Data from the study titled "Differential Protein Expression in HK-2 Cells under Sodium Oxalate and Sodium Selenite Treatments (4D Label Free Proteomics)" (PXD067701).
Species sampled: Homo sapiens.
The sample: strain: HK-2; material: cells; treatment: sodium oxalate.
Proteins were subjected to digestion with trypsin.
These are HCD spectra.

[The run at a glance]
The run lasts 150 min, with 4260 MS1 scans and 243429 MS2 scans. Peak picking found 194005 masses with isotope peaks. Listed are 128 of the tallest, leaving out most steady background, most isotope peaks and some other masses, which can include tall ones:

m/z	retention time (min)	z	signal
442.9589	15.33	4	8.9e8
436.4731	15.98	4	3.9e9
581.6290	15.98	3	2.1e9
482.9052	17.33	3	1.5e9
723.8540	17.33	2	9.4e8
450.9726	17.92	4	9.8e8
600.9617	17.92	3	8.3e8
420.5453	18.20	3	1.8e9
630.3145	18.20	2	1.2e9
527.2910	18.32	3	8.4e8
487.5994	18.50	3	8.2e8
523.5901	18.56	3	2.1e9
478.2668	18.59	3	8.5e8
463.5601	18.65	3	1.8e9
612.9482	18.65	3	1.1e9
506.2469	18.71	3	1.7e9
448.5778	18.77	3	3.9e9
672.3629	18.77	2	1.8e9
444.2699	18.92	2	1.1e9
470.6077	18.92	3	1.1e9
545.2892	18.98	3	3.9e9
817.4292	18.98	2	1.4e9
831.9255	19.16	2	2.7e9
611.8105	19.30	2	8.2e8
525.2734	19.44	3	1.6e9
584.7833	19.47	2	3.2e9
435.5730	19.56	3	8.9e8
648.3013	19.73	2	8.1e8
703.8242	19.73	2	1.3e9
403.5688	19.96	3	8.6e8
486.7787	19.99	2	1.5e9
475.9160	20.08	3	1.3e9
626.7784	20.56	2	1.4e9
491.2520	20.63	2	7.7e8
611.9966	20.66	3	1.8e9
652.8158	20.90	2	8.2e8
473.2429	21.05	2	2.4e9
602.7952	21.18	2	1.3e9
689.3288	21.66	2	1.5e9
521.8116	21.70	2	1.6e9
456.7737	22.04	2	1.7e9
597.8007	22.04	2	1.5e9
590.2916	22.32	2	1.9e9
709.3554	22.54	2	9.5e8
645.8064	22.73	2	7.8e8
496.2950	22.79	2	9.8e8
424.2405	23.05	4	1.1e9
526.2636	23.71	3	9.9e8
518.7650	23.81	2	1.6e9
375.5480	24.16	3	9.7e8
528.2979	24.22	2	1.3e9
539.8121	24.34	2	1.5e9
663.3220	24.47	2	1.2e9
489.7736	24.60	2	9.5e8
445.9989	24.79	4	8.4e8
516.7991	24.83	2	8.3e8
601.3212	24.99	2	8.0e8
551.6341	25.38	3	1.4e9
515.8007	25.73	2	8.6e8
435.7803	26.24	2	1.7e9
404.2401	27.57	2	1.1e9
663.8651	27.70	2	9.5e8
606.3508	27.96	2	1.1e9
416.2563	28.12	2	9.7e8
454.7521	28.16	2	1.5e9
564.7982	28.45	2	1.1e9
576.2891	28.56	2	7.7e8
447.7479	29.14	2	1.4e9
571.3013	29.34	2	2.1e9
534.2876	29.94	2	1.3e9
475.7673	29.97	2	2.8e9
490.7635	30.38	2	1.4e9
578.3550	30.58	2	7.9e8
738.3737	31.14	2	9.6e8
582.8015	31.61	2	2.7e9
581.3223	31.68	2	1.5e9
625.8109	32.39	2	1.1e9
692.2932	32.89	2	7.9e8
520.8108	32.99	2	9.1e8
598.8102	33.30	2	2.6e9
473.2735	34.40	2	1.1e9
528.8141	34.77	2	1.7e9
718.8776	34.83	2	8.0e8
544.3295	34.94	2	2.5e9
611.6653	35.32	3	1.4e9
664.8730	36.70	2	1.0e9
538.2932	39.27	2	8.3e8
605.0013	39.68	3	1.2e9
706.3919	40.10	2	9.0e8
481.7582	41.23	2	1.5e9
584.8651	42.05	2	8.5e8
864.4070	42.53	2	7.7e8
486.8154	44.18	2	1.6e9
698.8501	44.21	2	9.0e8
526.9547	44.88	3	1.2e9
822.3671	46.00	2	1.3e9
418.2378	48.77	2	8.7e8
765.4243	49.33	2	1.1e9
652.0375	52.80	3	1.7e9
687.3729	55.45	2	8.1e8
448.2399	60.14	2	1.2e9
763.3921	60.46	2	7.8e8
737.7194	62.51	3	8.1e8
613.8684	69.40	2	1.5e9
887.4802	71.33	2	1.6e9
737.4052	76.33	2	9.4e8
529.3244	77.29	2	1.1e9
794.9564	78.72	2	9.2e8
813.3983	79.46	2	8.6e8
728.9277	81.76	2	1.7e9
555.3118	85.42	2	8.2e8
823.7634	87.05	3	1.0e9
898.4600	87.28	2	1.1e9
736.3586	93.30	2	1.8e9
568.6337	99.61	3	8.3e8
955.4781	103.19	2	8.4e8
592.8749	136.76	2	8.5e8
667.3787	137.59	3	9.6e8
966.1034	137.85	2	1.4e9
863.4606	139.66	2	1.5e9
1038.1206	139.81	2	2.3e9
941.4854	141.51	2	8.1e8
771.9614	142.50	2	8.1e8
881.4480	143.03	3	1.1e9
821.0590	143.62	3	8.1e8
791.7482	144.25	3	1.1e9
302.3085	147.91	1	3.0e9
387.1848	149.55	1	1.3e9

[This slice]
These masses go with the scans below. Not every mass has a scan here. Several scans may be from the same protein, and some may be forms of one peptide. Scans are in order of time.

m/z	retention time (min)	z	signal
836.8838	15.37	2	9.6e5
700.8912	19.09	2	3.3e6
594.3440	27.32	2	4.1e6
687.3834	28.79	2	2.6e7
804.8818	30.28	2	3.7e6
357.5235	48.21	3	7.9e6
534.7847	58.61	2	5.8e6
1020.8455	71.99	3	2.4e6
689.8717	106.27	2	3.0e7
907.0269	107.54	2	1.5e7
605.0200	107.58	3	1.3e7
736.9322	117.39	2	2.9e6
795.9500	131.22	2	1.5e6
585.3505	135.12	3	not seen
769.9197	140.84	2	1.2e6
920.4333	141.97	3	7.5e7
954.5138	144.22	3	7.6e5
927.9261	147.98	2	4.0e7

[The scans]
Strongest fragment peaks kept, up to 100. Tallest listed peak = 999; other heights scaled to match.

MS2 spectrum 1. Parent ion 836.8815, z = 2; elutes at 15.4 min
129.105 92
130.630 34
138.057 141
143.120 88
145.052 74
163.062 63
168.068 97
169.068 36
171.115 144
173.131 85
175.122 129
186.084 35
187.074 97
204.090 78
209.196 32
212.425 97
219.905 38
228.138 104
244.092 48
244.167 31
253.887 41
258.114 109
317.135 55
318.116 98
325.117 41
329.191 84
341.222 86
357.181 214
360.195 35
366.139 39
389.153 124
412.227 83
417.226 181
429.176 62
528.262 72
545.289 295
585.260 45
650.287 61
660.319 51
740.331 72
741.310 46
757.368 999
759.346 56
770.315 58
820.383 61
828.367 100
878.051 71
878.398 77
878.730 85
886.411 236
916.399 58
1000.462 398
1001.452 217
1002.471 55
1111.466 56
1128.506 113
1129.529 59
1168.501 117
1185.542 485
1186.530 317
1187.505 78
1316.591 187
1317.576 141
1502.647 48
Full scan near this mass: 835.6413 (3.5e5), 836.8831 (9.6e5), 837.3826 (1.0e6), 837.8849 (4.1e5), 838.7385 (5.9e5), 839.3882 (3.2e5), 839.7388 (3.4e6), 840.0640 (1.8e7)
Peptide: VAGEMGQNEPDQGGQR
Confidence in the match: 0.99
Alternatives: none in contention
Source protein: 3-hydroxyacyl-CoA dehydrogenase type-2 (HSD17B10, Q99714)
Ions assigned: y1 175.12 | y4 417.23 | y5 545.29 | y6 660.32 | y7 757.37 | y8 886.41 | y9 1000.46 | y10 1128.51 | y11 1185.54 | y12 1316.59 | y14 1502.65 | b2 171.12 | b3 228.14 | b4 357.18 | b9 916.40 | y5-17 528.26 | y7-17 740.33 | y11-17 1168.50 | y12-17^2 650.29 | b8-17 770.32 | b11-17 1111.47 | a2 143.12 | parent-17^2 828.37 | GE internal 187.07 | AGE internal 258.11 | MGQ internal 317.14 | GEM internal 318.12 | AGEM internal 389.15 | GQNE internal 429.18

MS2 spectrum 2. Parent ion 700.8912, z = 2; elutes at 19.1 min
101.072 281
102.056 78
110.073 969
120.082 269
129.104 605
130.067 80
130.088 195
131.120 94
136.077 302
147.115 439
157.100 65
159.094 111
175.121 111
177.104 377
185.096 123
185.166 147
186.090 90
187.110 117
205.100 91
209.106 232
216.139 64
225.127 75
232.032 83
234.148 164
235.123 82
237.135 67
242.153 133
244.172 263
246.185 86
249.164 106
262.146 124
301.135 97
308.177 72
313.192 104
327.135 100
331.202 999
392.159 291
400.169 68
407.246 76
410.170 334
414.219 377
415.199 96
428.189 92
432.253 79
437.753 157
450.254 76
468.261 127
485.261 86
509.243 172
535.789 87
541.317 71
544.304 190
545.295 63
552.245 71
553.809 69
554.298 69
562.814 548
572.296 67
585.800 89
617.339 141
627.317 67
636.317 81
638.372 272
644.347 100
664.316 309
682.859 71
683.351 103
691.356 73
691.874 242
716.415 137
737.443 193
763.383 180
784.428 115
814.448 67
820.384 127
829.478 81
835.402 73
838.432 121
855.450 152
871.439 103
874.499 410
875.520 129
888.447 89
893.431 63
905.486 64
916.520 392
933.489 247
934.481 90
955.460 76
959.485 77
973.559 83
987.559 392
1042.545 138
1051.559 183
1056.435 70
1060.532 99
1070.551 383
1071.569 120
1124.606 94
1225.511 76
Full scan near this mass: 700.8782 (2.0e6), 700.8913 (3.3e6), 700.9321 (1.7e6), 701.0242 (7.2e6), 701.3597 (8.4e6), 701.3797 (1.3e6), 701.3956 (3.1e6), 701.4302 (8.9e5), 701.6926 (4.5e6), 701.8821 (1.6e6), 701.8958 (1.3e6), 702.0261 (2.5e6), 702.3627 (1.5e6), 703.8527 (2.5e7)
Peptide: IYHASLVGQTSPK
Confidence in the match: 0.98
Alternatives: none in contention
Source protein: Nucleolar protein 58 (NOP58, Q9Y2X3)
Ions assigned: y1 147.12 | y2 244.17 | y3 331.20 | y4 432.25 | y6 617.34 | y7 716.42 | y8 829.48 | y9 916.52 | y10 987.56 | y11 1124.61 | y11^2 562.81 | y12^2 644.35 | b3 414.22 | b5 572.30 | b7 784.43 | b9^2 485.26 | b10^2 535.79 | y1-18 129.10 | y1-17 130.09 | y3-18 313.19 | y9-17^2 450.25 | y11-18^2 553.81 | y11-17^2 554.30 | a2 249.16 | parent-18^2 691.87 | imm(Q) 101.07 | imm(H) 110.07 | imm(Y) 136.08

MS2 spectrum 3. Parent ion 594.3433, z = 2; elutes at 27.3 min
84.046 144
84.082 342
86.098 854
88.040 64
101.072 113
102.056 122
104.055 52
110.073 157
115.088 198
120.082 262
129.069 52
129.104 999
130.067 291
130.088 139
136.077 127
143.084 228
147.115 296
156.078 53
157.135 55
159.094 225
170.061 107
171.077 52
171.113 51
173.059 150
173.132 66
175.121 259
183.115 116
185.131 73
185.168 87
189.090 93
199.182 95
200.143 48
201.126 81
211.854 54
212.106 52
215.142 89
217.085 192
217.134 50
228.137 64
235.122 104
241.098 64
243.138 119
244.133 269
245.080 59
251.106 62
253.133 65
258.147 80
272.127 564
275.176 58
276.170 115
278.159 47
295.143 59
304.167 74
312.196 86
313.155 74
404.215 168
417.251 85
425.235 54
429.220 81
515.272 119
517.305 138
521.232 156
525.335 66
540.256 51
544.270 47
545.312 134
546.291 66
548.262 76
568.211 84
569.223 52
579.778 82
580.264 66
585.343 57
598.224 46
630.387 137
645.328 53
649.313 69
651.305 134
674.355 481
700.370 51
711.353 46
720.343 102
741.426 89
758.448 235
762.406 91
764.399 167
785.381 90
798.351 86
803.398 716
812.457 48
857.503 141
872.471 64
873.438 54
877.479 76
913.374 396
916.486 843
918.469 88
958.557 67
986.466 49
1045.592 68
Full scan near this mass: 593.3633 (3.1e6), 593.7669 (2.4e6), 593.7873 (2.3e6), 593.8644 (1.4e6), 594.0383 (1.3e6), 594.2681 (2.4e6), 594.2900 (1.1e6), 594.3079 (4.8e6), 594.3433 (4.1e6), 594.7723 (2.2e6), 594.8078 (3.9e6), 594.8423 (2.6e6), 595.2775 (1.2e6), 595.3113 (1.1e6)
Peptide: AASTVQILGAEK
Confidence in the match: 0.99
Alternatives: none in contention
Source protein: Nucleolar protein 58 (NOP58, Q9Y2X3)
Ions assigned: y1 147.12 | y4 404.22 | y5 517.31 | y6 630.39 | y7 758.45 | y8 857.50 | y9 958.56 | y10 1045.59 | b2 143.08 | y1-18 129.10 | y1-17 130.09 | y2-18 258.15 | y7-17 741.43 | b3-18 212.11 | b4-18 313.16 | a2 115.09 | parent-18^2 585.34 | imm(E-18) 84.05 | imm(K-17) 84.08 | imm(L/I) 86.10 | imm(Q) 101.07 | imm(E) 102.06

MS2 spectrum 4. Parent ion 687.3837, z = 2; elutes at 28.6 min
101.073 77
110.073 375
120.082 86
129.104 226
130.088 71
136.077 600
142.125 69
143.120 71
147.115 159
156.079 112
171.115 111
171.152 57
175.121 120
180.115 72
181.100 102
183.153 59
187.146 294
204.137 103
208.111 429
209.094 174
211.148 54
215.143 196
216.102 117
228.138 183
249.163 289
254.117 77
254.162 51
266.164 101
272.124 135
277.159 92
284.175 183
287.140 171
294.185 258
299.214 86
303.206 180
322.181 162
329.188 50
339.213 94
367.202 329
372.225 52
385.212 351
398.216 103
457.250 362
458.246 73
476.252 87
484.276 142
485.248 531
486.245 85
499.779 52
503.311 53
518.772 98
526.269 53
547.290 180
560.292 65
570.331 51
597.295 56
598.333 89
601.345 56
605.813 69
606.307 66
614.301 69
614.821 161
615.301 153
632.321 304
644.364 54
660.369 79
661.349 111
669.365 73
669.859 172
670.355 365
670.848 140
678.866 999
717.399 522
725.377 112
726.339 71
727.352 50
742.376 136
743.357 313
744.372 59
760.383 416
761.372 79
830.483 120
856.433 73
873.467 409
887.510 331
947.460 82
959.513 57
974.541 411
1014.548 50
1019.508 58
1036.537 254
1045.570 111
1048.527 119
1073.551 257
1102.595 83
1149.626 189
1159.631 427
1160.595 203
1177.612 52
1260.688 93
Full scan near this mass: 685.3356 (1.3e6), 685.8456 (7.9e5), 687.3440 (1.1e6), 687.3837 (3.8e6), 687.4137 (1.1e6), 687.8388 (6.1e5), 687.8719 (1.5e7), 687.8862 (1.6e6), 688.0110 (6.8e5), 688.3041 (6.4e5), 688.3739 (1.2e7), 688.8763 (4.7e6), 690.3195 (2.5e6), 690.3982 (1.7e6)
Peptide: ITGGASGLGLATAER
Confidence in the match: 0.99
Alternatives: none in contention
Source protein: 3-hydroxyacyl-CoA dehydrogenase type-2 (HSD17B10, Q99714)
Ions assigned: y1 175.12 | y4 476.25 | y5 547.29 | y6 660.37 | y7 717.40 | y8 830.48 | y9 887.51 | y10 974.54 | y11 1045.57 | y12 1102.60 | y13 1159.63 | y14 1260.69 | b2 215.14 | b4 329.19 | y2-17 287.14 | y4-18 458.25 | b7-18 526.27 | a2 187.15 | parent-17^2 678.87 | TGG internal 216.10 | GLG internal 228.14

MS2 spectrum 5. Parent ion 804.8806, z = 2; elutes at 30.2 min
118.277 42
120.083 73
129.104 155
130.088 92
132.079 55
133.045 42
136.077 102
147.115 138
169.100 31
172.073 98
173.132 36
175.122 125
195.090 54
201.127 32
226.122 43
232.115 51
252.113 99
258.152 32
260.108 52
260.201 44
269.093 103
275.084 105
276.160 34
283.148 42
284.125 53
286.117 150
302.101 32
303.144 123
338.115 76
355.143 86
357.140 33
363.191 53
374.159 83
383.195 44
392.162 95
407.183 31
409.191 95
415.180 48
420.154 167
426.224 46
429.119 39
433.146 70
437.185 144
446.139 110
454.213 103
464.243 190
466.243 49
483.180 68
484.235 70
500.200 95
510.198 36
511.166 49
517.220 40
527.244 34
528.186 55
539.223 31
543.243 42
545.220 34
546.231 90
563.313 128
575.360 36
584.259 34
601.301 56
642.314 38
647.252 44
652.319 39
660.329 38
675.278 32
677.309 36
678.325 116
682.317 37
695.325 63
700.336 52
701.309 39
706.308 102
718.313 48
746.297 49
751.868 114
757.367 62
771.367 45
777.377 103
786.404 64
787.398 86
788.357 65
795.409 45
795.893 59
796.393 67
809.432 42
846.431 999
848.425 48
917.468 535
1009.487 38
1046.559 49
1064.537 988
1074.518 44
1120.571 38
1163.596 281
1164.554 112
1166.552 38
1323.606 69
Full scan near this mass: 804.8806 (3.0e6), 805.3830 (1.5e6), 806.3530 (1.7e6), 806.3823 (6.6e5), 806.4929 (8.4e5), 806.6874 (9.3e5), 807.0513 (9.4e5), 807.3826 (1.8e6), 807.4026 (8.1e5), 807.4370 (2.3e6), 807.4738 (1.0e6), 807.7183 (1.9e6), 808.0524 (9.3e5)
Peptide: GNNC(cam)VFAPADVTSEK
Confidence in the match: 0.99
Alternatives: none in contention
Source protein: 3-hydroxyacyl-CoA dehydrogenase type-2 (HSD17B10, Q99714)
Ions assigned: y1 147.12 | y2 276.16 | y3 363.19 | y4 464.24 | y5 563.31 | y6 678.33 | y8 846.43 | y9 917.47 | y10 1064.54 | y11 1163.60 | y12 1323.61 | b2 172.07 | b3 286.12 | b4 446.14 | b5 545.22 | y1-18 129.10 | y1-17 130.09 | y2-18 258.15 | y6-18 660.33 | b3-17 269.09 | b4-17 429.12 | b5-17 528.19 | b7-17 746.30 | a5 517.22 | AP internal 169.10 | VT-28 internal 173.13 | VT internal 201.13 | C(cam)V-28 internal 232.12 | C(cam)V internal 260.11 | NC(cam) internal 275.08 | PAD internal 284.13 | PADV internal 383.20 | imm(F) 120.08 | imm(C(cam)) 133.05

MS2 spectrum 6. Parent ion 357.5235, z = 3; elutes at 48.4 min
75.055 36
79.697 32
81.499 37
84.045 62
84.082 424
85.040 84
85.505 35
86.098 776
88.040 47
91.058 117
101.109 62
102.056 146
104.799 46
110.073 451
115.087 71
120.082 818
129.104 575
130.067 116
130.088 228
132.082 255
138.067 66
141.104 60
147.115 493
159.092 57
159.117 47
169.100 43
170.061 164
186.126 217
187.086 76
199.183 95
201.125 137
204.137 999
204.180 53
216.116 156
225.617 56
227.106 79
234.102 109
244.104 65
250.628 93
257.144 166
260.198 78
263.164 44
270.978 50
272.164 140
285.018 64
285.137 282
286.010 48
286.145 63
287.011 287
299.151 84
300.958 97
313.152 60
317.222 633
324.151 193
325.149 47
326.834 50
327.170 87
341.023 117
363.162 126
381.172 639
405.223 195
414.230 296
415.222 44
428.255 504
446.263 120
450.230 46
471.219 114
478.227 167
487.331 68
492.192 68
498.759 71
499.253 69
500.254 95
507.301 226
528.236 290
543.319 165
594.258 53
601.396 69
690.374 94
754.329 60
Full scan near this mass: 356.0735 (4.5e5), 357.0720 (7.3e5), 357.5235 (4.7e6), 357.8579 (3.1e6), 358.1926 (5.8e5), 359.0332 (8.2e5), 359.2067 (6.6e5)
Peptide: GWHFPELGK
Confidence in the match: 0.99
Alternatives: none in contention
Source protein: Nucleolar protein 58 (NOP58, Q9Y2X3)
Ions assigned: y1 147.12 | y2 204.14 | y3 317.22 | y3^2 159.12 | y4 446.26 | y5 543.32 | y5^2 272.16 | y6 690.37 | y7^2 414.23 | b2 244.10 | b3 381.17 | b4 528.24 | b5^2 313.15 | b6 754.33 | y1-18 129.10 | y1-17 130.09 | y2-18 186.13 | y4-18 428.26 | y7-18^2 405.22 | y8-17^2 498.76 | b3-18 363.16 | a2 216.12 | PE internal 227.11 | HF-28 internal 257.14 | HF internal 285.14 | WH internal 324.15 | WHF internal 471.22 | imm(E-18) 84.05 | imm(K-17) 84.08 | imm(L/I) 86.10 | imm(K) 101.11 | imm(E) 102.06 | imm(H) 110.07 | imm(F) 120.08 | imm(W) 159.09

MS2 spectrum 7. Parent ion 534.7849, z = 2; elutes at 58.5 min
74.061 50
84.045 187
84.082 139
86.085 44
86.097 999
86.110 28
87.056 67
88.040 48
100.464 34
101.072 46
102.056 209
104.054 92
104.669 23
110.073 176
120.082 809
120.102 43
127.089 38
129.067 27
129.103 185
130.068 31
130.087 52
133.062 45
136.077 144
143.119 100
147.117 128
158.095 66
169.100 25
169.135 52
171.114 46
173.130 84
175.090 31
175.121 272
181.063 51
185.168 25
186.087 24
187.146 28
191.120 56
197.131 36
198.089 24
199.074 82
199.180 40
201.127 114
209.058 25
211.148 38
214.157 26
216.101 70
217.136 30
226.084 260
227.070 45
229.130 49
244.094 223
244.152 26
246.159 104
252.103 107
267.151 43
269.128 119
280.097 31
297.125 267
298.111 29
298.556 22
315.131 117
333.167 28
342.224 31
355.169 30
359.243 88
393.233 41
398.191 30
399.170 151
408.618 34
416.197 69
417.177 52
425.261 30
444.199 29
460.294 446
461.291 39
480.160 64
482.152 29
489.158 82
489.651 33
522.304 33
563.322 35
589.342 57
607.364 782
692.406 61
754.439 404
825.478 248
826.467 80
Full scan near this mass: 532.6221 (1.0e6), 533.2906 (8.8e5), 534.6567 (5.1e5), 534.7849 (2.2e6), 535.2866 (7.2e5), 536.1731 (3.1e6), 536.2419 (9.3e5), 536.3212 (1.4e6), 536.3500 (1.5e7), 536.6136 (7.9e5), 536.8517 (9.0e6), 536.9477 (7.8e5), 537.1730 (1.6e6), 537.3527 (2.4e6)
Peptide: ENAFFTLAR
Confidence in the match: 0.99
Alternatives: none in contention
Source protein: Ras-related protein Rab-8A (RAB8A, P61006)
Ions assigned: y1 175.12 | y2 246.16 | y3 359.24 | y4 460.29 | y5 607.36 | y6 754.44 | y7 825.48 | b2 244.09 | b3 315.13 | y1-17 158.10 | y2-17 229.13 | y3-17 342.22 | y5-18 589.34 | b2-18 226.08 | b2-17 227.07 | b3-18 297.13 | b3-17 298.11 | b4-18 444.20 | a1 102.06 | a2 216.10 | imm(T) 74.06 | imm(E-18) 84.05 | imm(L/I) 86.10 | imm(N) 87.06 | imm(F) 120.08

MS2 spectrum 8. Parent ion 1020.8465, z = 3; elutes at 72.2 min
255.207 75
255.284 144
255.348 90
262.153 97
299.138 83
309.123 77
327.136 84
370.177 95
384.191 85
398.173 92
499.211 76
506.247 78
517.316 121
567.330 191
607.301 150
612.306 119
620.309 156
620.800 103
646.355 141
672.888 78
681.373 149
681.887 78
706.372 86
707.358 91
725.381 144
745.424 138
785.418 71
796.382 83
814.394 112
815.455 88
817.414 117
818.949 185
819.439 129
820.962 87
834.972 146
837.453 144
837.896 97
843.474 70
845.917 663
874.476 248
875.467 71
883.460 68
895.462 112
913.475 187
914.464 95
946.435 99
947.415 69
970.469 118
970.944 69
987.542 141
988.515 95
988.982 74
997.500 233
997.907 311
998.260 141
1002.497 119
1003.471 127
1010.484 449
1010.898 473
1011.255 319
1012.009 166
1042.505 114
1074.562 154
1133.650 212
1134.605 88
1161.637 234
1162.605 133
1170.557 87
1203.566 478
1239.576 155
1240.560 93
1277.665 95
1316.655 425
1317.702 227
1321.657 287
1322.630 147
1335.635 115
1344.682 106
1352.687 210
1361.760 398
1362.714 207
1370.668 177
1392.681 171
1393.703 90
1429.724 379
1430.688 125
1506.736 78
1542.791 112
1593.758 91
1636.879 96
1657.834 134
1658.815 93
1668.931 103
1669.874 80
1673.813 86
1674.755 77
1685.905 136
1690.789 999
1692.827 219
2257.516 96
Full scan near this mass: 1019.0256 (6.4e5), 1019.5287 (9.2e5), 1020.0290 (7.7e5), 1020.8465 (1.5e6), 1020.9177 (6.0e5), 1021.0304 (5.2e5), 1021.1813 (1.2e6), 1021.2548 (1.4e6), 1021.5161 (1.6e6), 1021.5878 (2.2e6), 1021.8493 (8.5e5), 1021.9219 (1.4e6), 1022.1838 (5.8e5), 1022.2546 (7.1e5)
Peptide: EAEKENLVEQSIPSNAC(cam)SSLEVEAAISR
Confidence in the match: 0.99
Alternatives: none in contention
Source protein: Targeting protein for Xklp2 (TPX2, Q9ULW0)
Ions assigned: y2 262.15 | y5 517.32 | y6 646.36 | y7 745.42 | y8 874.48 | y9 987.54 | y10 1074.56 | y12 1321.66 | y13 1392.68 | y14 1506.74 | y15 1593.76 | y16 1690.79 | y16^2 845.92 | y26^2 1430.69 | b7 814.39 | b8 913.48 | b9 1042.51 | b10 1170.56 | b12 1370.67 | y16-17 1673.81 | b7-18 796.38 | b8-18 895.46 | b11-18 1239.58 | b11-17 1240.56 | b11-17^2 620.80 | b12-18 1352.69 | PSN internal 299.14

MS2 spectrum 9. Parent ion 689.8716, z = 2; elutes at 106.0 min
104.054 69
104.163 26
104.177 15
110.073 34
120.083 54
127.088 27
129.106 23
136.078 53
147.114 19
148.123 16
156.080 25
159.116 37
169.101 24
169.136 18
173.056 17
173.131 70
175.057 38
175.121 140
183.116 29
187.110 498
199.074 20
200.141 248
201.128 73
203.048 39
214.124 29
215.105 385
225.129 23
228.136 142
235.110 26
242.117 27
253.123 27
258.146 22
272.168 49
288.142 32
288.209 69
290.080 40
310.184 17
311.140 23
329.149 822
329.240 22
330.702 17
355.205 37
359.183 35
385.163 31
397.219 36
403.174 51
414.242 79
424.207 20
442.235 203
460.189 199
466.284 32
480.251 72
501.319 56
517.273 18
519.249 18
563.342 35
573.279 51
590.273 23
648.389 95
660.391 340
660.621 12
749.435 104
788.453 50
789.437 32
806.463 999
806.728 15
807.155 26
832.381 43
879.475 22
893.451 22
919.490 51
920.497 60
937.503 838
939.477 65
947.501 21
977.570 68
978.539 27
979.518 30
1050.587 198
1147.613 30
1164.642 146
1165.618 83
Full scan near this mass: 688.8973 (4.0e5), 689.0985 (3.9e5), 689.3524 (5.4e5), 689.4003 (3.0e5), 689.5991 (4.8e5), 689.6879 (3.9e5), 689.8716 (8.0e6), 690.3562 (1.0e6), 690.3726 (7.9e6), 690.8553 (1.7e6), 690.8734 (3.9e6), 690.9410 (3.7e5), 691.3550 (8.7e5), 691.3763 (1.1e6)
Peptide: DVNLMGTFNVIR
Confidence in the match: 0.99
Alternatives: none in contention
Source protein: 3-hydroxyacyl-CoA dehydrogenase type-2 (HSD17B10, Q99714)
Ions assigned: y1 175.12 | y2 288.21 | y4 501.32 | y5 648.39 | y6 749.44 | y7 806.46 | y8 937.50 | y9 1050.59 | y10 1164.64 | b2 215.11 | b3 329.15 | b4 442.24 | b5 573.28 | y7-18 788.45 | y7-17 789.44 | y8-18 919.49 | y10-17 1147.61 | b3-18 311.14 | a2 187.11 | a4 414.24 | NL-28 internal 200.14 | NL internal 228.14 | imm(M) 104.05 | imm(F) 120.08 | y8-18 M+1 920.50

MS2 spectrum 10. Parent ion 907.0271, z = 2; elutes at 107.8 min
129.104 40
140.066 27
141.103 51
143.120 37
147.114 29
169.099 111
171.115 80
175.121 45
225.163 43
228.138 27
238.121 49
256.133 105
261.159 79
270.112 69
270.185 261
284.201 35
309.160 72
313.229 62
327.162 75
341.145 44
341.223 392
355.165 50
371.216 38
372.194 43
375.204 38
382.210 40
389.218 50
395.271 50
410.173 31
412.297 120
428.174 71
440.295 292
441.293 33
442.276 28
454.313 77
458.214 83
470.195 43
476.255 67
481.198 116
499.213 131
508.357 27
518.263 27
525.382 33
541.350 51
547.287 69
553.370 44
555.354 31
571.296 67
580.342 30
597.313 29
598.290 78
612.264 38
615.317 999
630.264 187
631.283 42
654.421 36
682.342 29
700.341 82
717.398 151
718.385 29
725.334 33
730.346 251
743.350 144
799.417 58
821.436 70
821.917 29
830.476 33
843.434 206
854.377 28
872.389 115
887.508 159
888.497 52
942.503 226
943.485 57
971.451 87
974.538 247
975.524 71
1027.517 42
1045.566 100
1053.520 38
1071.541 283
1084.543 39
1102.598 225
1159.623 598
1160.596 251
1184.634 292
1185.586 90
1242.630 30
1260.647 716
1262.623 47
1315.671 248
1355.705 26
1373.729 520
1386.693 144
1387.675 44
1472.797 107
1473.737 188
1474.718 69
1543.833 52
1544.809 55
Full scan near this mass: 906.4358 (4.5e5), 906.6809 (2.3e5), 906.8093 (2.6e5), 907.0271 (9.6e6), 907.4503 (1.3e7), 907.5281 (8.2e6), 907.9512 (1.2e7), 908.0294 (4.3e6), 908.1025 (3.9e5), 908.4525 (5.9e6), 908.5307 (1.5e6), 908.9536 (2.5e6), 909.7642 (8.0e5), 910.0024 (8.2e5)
Compared with scan 4, the neutral mass is about 439.29 Da heavier. Recurring here: scan 4's y5, y7, y8, y9, y10, y11, y12 and y13. Moved by the same mass: that scan's b2 to 654.42 (b7 here).
Peptide: GLVAVITGGASGLGLATAER
Confidence in the match: 0.99
Alternatives: none in contention
Source protein: 3-hydroxyacyl-CoA dehydrogenase type-2 (HSD17B10, Q99714)
Ions assigned: y1 175.12 | y3 375.20 | y4 476.26 | y5 547.29 | y7 717.40 | y8 830.48 | y9 887.51 | y10 974.54 | y11 1045.57 | y12 1102.60 | y13 1159.62 | y14 1260.65 | y15 1373.73 | y16 1472.80 | y17 1543.83 | b2 171.12 | b3 270.19 | b4 341.22 | b5 440.30 | b6 553.37 | b7 654.42 | y13-18^2 571.30 | y14-18 1242.63 | y15-18 1355.71 | a2 143.12 | a4 313.23 | a5 412.30 | a6 525.38 | GLG internal 228.14 | LVA internal 284.20

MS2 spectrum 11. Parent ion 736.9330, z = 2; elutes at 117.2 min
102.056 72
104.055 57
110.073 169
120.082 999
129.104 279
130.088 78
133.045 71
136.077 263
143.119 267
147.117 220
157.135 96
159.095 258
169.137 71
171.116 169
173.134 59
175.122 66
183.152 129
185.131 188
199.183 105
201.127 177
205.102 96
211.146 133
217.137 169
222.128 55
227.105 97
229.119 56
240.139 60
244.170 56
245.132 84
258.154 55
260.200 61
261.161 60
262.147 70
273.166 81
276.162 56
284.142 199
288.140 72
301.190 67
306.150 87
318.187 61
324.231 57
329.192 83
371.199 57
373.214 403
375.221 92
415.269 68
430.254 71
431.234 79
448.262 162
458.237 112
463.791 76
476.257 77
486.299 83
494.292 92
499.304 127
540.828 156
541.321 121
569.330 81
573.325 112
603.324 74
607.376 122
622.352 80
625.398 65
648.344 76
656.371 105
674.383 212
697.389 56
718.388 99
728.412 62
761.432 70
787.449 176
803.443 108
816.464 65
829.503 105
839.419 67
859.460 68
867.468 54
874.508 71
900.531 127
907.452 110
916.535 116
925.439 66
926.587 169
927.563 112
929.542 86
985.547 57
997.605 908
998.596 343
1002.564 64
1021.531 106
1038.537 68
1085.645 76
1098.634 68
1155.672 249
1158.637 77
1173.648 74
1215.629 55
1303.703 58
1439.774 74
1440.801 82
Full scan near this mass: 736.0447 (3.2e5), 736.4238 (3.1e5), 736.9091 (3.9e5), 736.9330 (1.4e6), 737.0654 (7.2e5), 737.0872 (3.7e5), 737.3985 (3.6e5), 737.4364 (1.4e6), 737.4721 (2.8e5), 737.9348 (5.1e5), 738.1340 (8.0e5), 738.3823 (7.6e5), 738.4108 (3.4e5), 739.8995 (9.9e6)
Peptide: GLFGTPLLTSLPEK
Confidence in the match: 0.99
Alternatives: none in contention
Source protein: 3-hydroxyacyl-CoA dehydrogenase type-2 (HSD17B10, Q99714)
Ions assigned: y1 147.12 | y2 276.16 | y3 373.21 | y4 486.30 | y5 573.33 | y6 674.38 | y7 787.45 | y9 997.61 | y9^2 499.30 | y10 1098.63 | y11 1155.67 | b2 171.12 | b3 318.19 | b5 476.26 | b9 900.53 | y1-18 129.10 | y1-17 130.09 | y6-18 656.37 | y10-18^2 540.83 | y10-17^2 541.32 | y11-18^2 569.33 | b5-18 458.24 | a2 143.12 | a5 448.26 | parent-17^2 728.41 | FGT-18 internal 288.14 | FGT internal 306.15 | PLL internal 324.23 | PLLTSL internal 625.40 | imm(E) 102.06 | imm(F) 120.08

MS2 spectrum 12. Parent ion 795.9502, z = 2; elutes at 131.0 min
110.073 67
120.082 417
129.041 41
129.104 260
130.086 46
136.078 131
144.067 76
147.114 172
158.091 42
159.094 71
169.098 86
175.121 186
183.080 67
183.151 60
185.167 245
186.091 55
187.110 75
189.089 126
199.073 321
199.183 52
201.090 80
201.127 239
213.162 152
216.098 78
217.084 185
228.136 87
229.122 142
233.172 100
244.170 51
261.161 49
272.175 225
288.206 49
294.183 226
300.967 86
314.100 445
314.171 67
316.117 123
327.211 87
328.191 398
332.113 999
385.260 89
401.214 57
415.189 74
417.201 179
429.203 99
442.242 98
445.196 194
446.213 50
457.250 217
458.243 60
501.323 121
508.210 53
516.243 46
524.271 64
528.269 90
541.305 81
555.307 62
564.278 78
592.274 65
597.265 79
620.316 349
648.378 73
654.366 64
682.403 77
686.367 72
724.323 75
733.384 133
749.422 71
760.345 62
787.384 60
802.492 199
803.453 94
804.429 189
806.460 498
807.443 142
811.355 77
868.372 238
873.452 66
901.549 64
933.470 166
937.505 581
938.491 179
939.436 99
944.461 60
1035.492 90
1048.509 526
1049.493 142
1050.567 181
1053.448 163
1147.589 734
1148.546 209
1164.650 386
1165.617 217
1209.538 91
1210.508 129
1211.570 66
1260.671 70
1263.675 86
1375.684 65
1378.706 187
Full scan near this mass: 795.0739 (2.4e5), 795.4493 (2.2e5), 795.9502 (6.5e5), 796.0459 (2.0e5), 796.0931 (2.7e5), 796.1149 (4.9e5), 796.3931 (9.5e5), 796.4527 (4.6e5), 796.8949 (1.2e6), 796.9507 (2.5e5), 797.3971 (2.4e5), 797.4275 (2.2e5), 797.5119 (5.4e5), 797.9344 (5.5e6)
Relative to scan 9, the neutral mass is about 212.16 Da heavier. Recurring here: scan 9's y1, y2, y4, y7 and y8. Shifted by that mass: scan 9's b3 to 541.31 (b5 here).
Peptide: VLDVNLMGTFNVIR
Confidence in the match: 0.99
Alternatives: none in contention
Source protein: 3-hydroxyacyl-CoA dehydrogenase type-2 (HSD17B10, Q99714)
Ions assigned: y1 175.12 | y2 288.21 | y4 501.32 | y7 806.46 | y8 937.51 | b2 213.16 | b3 328.19 | b5 541.31 | b5-17 524.27 | a2 185.17 | imm(F) 120.08
Likely interfering peptide: DTDIVDEAIYYFK, 2+, precursor 796.39. Ions: y1 147.11 | b2 217.08 | y2 294.18 | b3 332.11 | b4 445.20 | y3 457.25 | y4 620.32 | y8 1048.51 | y10 1260.67

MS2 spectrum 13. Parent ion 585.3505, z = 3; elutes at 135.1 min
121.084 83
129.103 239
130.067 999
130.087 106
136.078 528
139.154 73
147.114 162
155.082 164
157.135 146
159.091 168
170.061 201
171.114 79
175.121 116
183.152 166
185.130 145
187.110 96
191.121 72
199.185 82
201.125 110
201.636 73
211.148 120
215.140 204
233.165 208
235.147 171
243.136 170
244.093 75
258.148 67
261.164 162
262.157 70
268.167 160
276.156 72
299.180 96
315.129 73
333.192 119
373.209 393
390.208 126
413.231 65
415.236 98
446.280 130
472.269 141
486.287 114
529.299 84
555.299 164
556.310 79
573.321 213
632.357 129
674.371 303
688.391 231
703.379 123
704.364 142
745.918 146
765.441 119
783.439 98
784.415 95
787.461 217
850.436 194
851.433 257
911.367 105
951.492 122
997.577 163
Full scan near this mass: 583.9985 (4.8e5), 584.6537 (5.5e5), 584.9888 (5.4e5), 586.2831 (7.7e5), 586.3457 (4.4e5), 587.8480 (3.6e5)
Relative to scan 11, the neutral mass is about 281.18 Da heavier. The peaks in common include that scan's y1, y2, y3, y4, y5, y6 and y7.
Peptide: IAPGLFGTPLLTSLPEK
Confidence in the match: 0.99
Alternatives: none in contention
Source protein: 3-hydroxyacyl-CoA dehydrogenase type-2 (HSD17B10, Q99714)
Ions assigned: y1 147.11 | y2 276.16 | y3 373.21 | y3^2 187.11 | y4 486.29 | y5 573.32 | y6 674.37 | y7 787.46 | y9 997.58 | b2 185.13 | y1-18 129.10 | y1-17 130.09 | y2-18 258.15 | y2-17^2 130.07 | a2 157.14 | PGL internal 268.17 | PGLF internal 415.24

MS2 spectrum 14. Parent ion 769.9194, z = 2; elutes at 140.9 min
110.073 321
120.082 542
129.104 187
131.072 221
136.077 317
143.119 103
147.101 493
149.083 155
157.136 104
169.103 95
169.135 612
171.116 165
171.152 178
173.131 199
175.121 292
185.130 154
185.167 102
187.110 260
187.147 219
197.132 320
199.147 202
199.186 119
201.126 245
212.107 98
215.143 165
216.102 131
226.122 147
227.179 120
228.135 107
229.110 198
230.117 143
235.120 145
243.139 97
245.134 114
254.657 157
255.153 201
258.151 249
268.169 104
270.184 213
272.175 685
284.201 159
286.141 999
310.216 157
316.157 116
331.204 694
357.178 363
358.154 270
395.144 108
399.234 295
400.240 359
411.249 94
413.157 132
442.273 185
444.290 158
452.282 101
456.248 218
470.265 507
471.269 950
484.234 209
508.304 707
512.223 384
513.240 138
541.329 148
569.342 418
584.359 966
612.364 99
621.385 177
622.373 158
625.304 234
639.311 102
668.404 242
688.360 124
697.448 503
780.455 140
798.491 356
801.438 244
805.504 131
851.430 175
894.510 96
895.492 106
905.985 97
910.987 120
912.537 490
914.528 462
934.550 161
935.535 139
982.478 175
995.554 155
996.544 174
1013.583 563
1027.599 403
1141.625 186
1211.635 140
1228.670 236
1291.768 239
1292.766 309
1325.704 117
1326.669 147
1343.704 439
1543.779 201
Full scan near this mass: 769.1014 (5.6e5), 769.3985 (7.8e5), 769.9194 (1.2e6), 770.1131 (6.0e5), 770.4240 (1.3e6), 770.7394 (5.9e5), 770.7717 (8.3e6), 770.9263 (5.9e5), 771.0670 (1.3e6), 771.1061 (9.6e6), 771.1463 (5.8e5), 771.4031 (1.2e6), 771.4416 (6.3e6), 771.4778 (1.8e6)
Peptide: C(pyrocam)ATPVIIDEILPSK
Confidence in the match: 0.40
Alternatives: none in contention
Source protein: Targeting protein for Xklp2 (TPX2, Q9ULW0), if the peptide is right
Ions assigned: y3 331.20 | y4 444.29 | y7 801.44 | y8 914.53 | y9 1027.60 | y11^2 612.36 | b4 413.16 | b5 512.22 | b6 625.30 | b9 982.48 | y1-18 129.10 | y6-18 668.40 | b4-18 395.14

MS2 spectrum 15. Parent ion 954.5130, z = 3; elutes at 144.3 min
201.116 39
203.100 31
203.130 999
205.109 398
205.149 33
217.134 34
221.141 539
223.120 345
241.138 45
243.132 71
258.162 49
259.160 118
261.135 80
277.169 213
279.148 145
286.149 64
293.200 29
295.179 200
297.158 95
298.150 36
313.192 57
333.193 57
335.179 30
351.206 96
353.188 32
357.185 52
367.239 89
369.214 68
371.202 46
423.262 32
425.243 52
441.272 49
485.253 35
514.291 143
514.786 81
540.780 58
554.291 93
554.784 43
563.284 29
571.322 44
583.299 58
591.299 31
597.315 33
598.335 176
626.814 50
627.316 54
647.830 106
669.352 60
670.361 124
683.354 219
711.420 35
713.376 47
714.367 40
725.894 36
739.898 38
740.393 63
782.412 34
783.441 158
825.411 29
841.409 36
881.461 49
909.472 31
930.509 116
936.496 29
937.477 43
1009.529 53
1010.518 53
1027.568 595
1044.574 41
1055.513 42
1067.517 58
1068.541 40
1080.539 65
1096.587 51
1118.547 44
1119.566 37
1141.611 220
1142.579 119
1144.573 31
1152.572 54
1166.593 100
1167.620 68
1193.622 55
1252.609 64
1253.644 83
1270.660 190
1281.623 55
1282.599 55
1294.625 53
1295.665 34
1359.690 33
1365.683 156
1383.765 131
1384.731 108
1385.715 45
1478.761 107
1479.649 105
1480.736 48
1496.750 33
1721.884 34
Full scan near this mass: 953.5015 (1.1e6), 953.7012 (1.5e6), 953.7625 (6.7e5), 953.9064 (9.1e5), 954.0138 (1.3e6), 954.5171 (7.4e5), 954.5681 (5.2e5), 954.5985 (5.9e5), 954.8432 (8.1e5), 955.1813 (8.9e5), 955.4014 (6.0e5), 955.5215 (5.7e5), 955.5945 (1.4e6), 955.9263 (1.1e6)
Peptide: LGDPAEYAHLVQAIIENPFLN(-nh3)GEVIR
Confidence in the match: 0.35
Alternatives: none in contention
Source protein: 3-hydroxyacyl-CoA dehydrogenase type-2 (HSD17B10, Q99714), if the peptide is right
Ions assigned: y6 670.36 | y7 783.44 | y8 930.51 | y9 1027.57 | y9^2 514.29 | y10 1141.61 | y11 1270.66 | y12 1383.77 | b10 1067.52 | b11 1166.59 | b12 1294.63 | b12^2 647.83 | b13 1365.68 | b13^2 683.35 | b14 1478.76 | b14^2 739.90 | b20^2 1096.59 | y9-18 1009.53 | y9-17 1010.52 | y11-18 1252.61 | y11-17 1253.64 | y11-18^2 626.81 | y11-17^2 627.32 | y13-17^2 740.39 | b17-17^2 909.47 | QAI internal 313.19 | YAHL internal 485.25

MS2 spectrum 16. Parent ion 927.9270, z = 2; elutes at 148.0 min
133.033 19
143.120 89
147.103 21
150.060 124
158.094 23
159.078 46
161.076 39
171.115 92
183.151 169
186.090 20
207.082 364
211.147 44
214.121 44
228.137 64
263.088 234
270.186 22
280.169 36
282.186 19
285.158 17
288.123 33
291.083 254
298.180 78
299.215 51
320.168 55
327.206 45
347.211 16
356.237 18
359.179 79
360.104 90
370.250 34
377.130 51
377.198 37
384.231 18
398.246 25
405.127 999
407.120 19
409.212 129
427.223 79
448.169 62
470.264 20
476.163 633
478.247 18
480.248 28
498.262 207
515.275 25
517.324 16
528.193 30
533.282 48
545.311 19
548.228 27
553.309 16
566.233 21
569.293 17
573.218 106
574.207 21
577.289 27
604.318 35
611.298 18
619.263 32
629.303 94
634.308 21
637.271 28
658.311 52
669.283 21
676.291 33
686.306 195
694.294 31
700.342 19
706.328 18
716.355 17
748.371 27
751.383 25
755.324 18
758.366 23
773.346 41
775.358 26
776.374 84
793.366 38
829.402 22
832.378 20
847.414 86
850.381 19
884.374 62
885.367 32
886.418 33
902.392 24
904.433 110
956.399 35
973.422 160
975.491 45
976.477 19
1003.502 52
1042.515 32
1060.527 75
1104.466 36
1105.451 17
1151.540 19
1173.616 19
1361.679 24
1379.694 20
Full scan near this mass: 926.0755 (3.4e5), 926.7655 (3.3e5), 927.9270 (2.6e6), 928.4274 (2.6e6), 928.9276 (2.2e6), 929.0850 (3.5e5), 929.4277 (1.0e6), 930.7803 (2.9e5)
Peptide: unknown

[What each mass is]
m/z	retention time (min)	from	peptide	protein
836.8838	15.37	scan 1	VAGEMGQNEPDQGGQR	HSD17B10
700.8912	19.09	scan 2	IYHASLVGQTSPK	NOP58
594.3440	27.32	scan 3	AASTVQILGAEK	NOP58
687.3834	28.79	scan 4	ITGGASGLGLATAER	HSD17B10
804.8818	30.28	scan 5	GNNC(cam)VFAPADVTSEK	HSD17B10
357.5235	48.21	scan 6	GWHFPELGK	NOP58
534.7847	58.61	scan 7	ENAFFTLAR	RAB8A
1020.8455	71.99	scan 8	EAEKENLVEQSIPSNAC(cam)SSLEVEAAISR	TPX2
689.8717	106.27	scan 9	DVNLMGTFNVIR	HSD17B10
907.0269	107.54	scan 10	GLVAVITGGASGLGLATAER	HSD17B10
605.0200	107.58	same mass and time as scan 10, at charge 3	GLVAVITGGASGLGLATAER	HSD17B10
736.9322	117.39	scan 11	GLFGTPLLTSLPEK	HSD17B10
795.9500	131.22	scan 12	VLDVNLMGTFNVIR	HSD17B10
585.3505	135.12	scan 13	IAPGLFGTPLLTSLPEK	HSD17B10
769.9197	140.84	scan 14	C(pyrocam)ATPVIIDEILPSK (only a guess)	TPX2, if the peptide is right
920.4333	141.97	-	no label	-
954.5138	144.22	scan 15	LGDPAEYAHLVQAIIENPFLN(-nh3)GEVIR (only a guess)	HSD17B10, if the peptide is right
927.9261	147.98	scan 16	no label	-

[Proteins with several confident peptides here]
- Scans 1, 4, 5, 9, 10, 11, 12 and 13: 8 peptides of 3-hydroxyacyl-CoA dehydrogenase type-2 (HSD17B10, Q99714). These scans cover residues 10-29, 55-69, 117-130, 132-147 and 196-212 of its 261 residues. Scan 15 may belong here too.
- Scans 2, 3 and 6: 3 peptides of Nucleolar protein 58 (NOP58, Q9Y2X3). These scans cover residues 188-196, 312-323 and 341-353 of its 529 residues.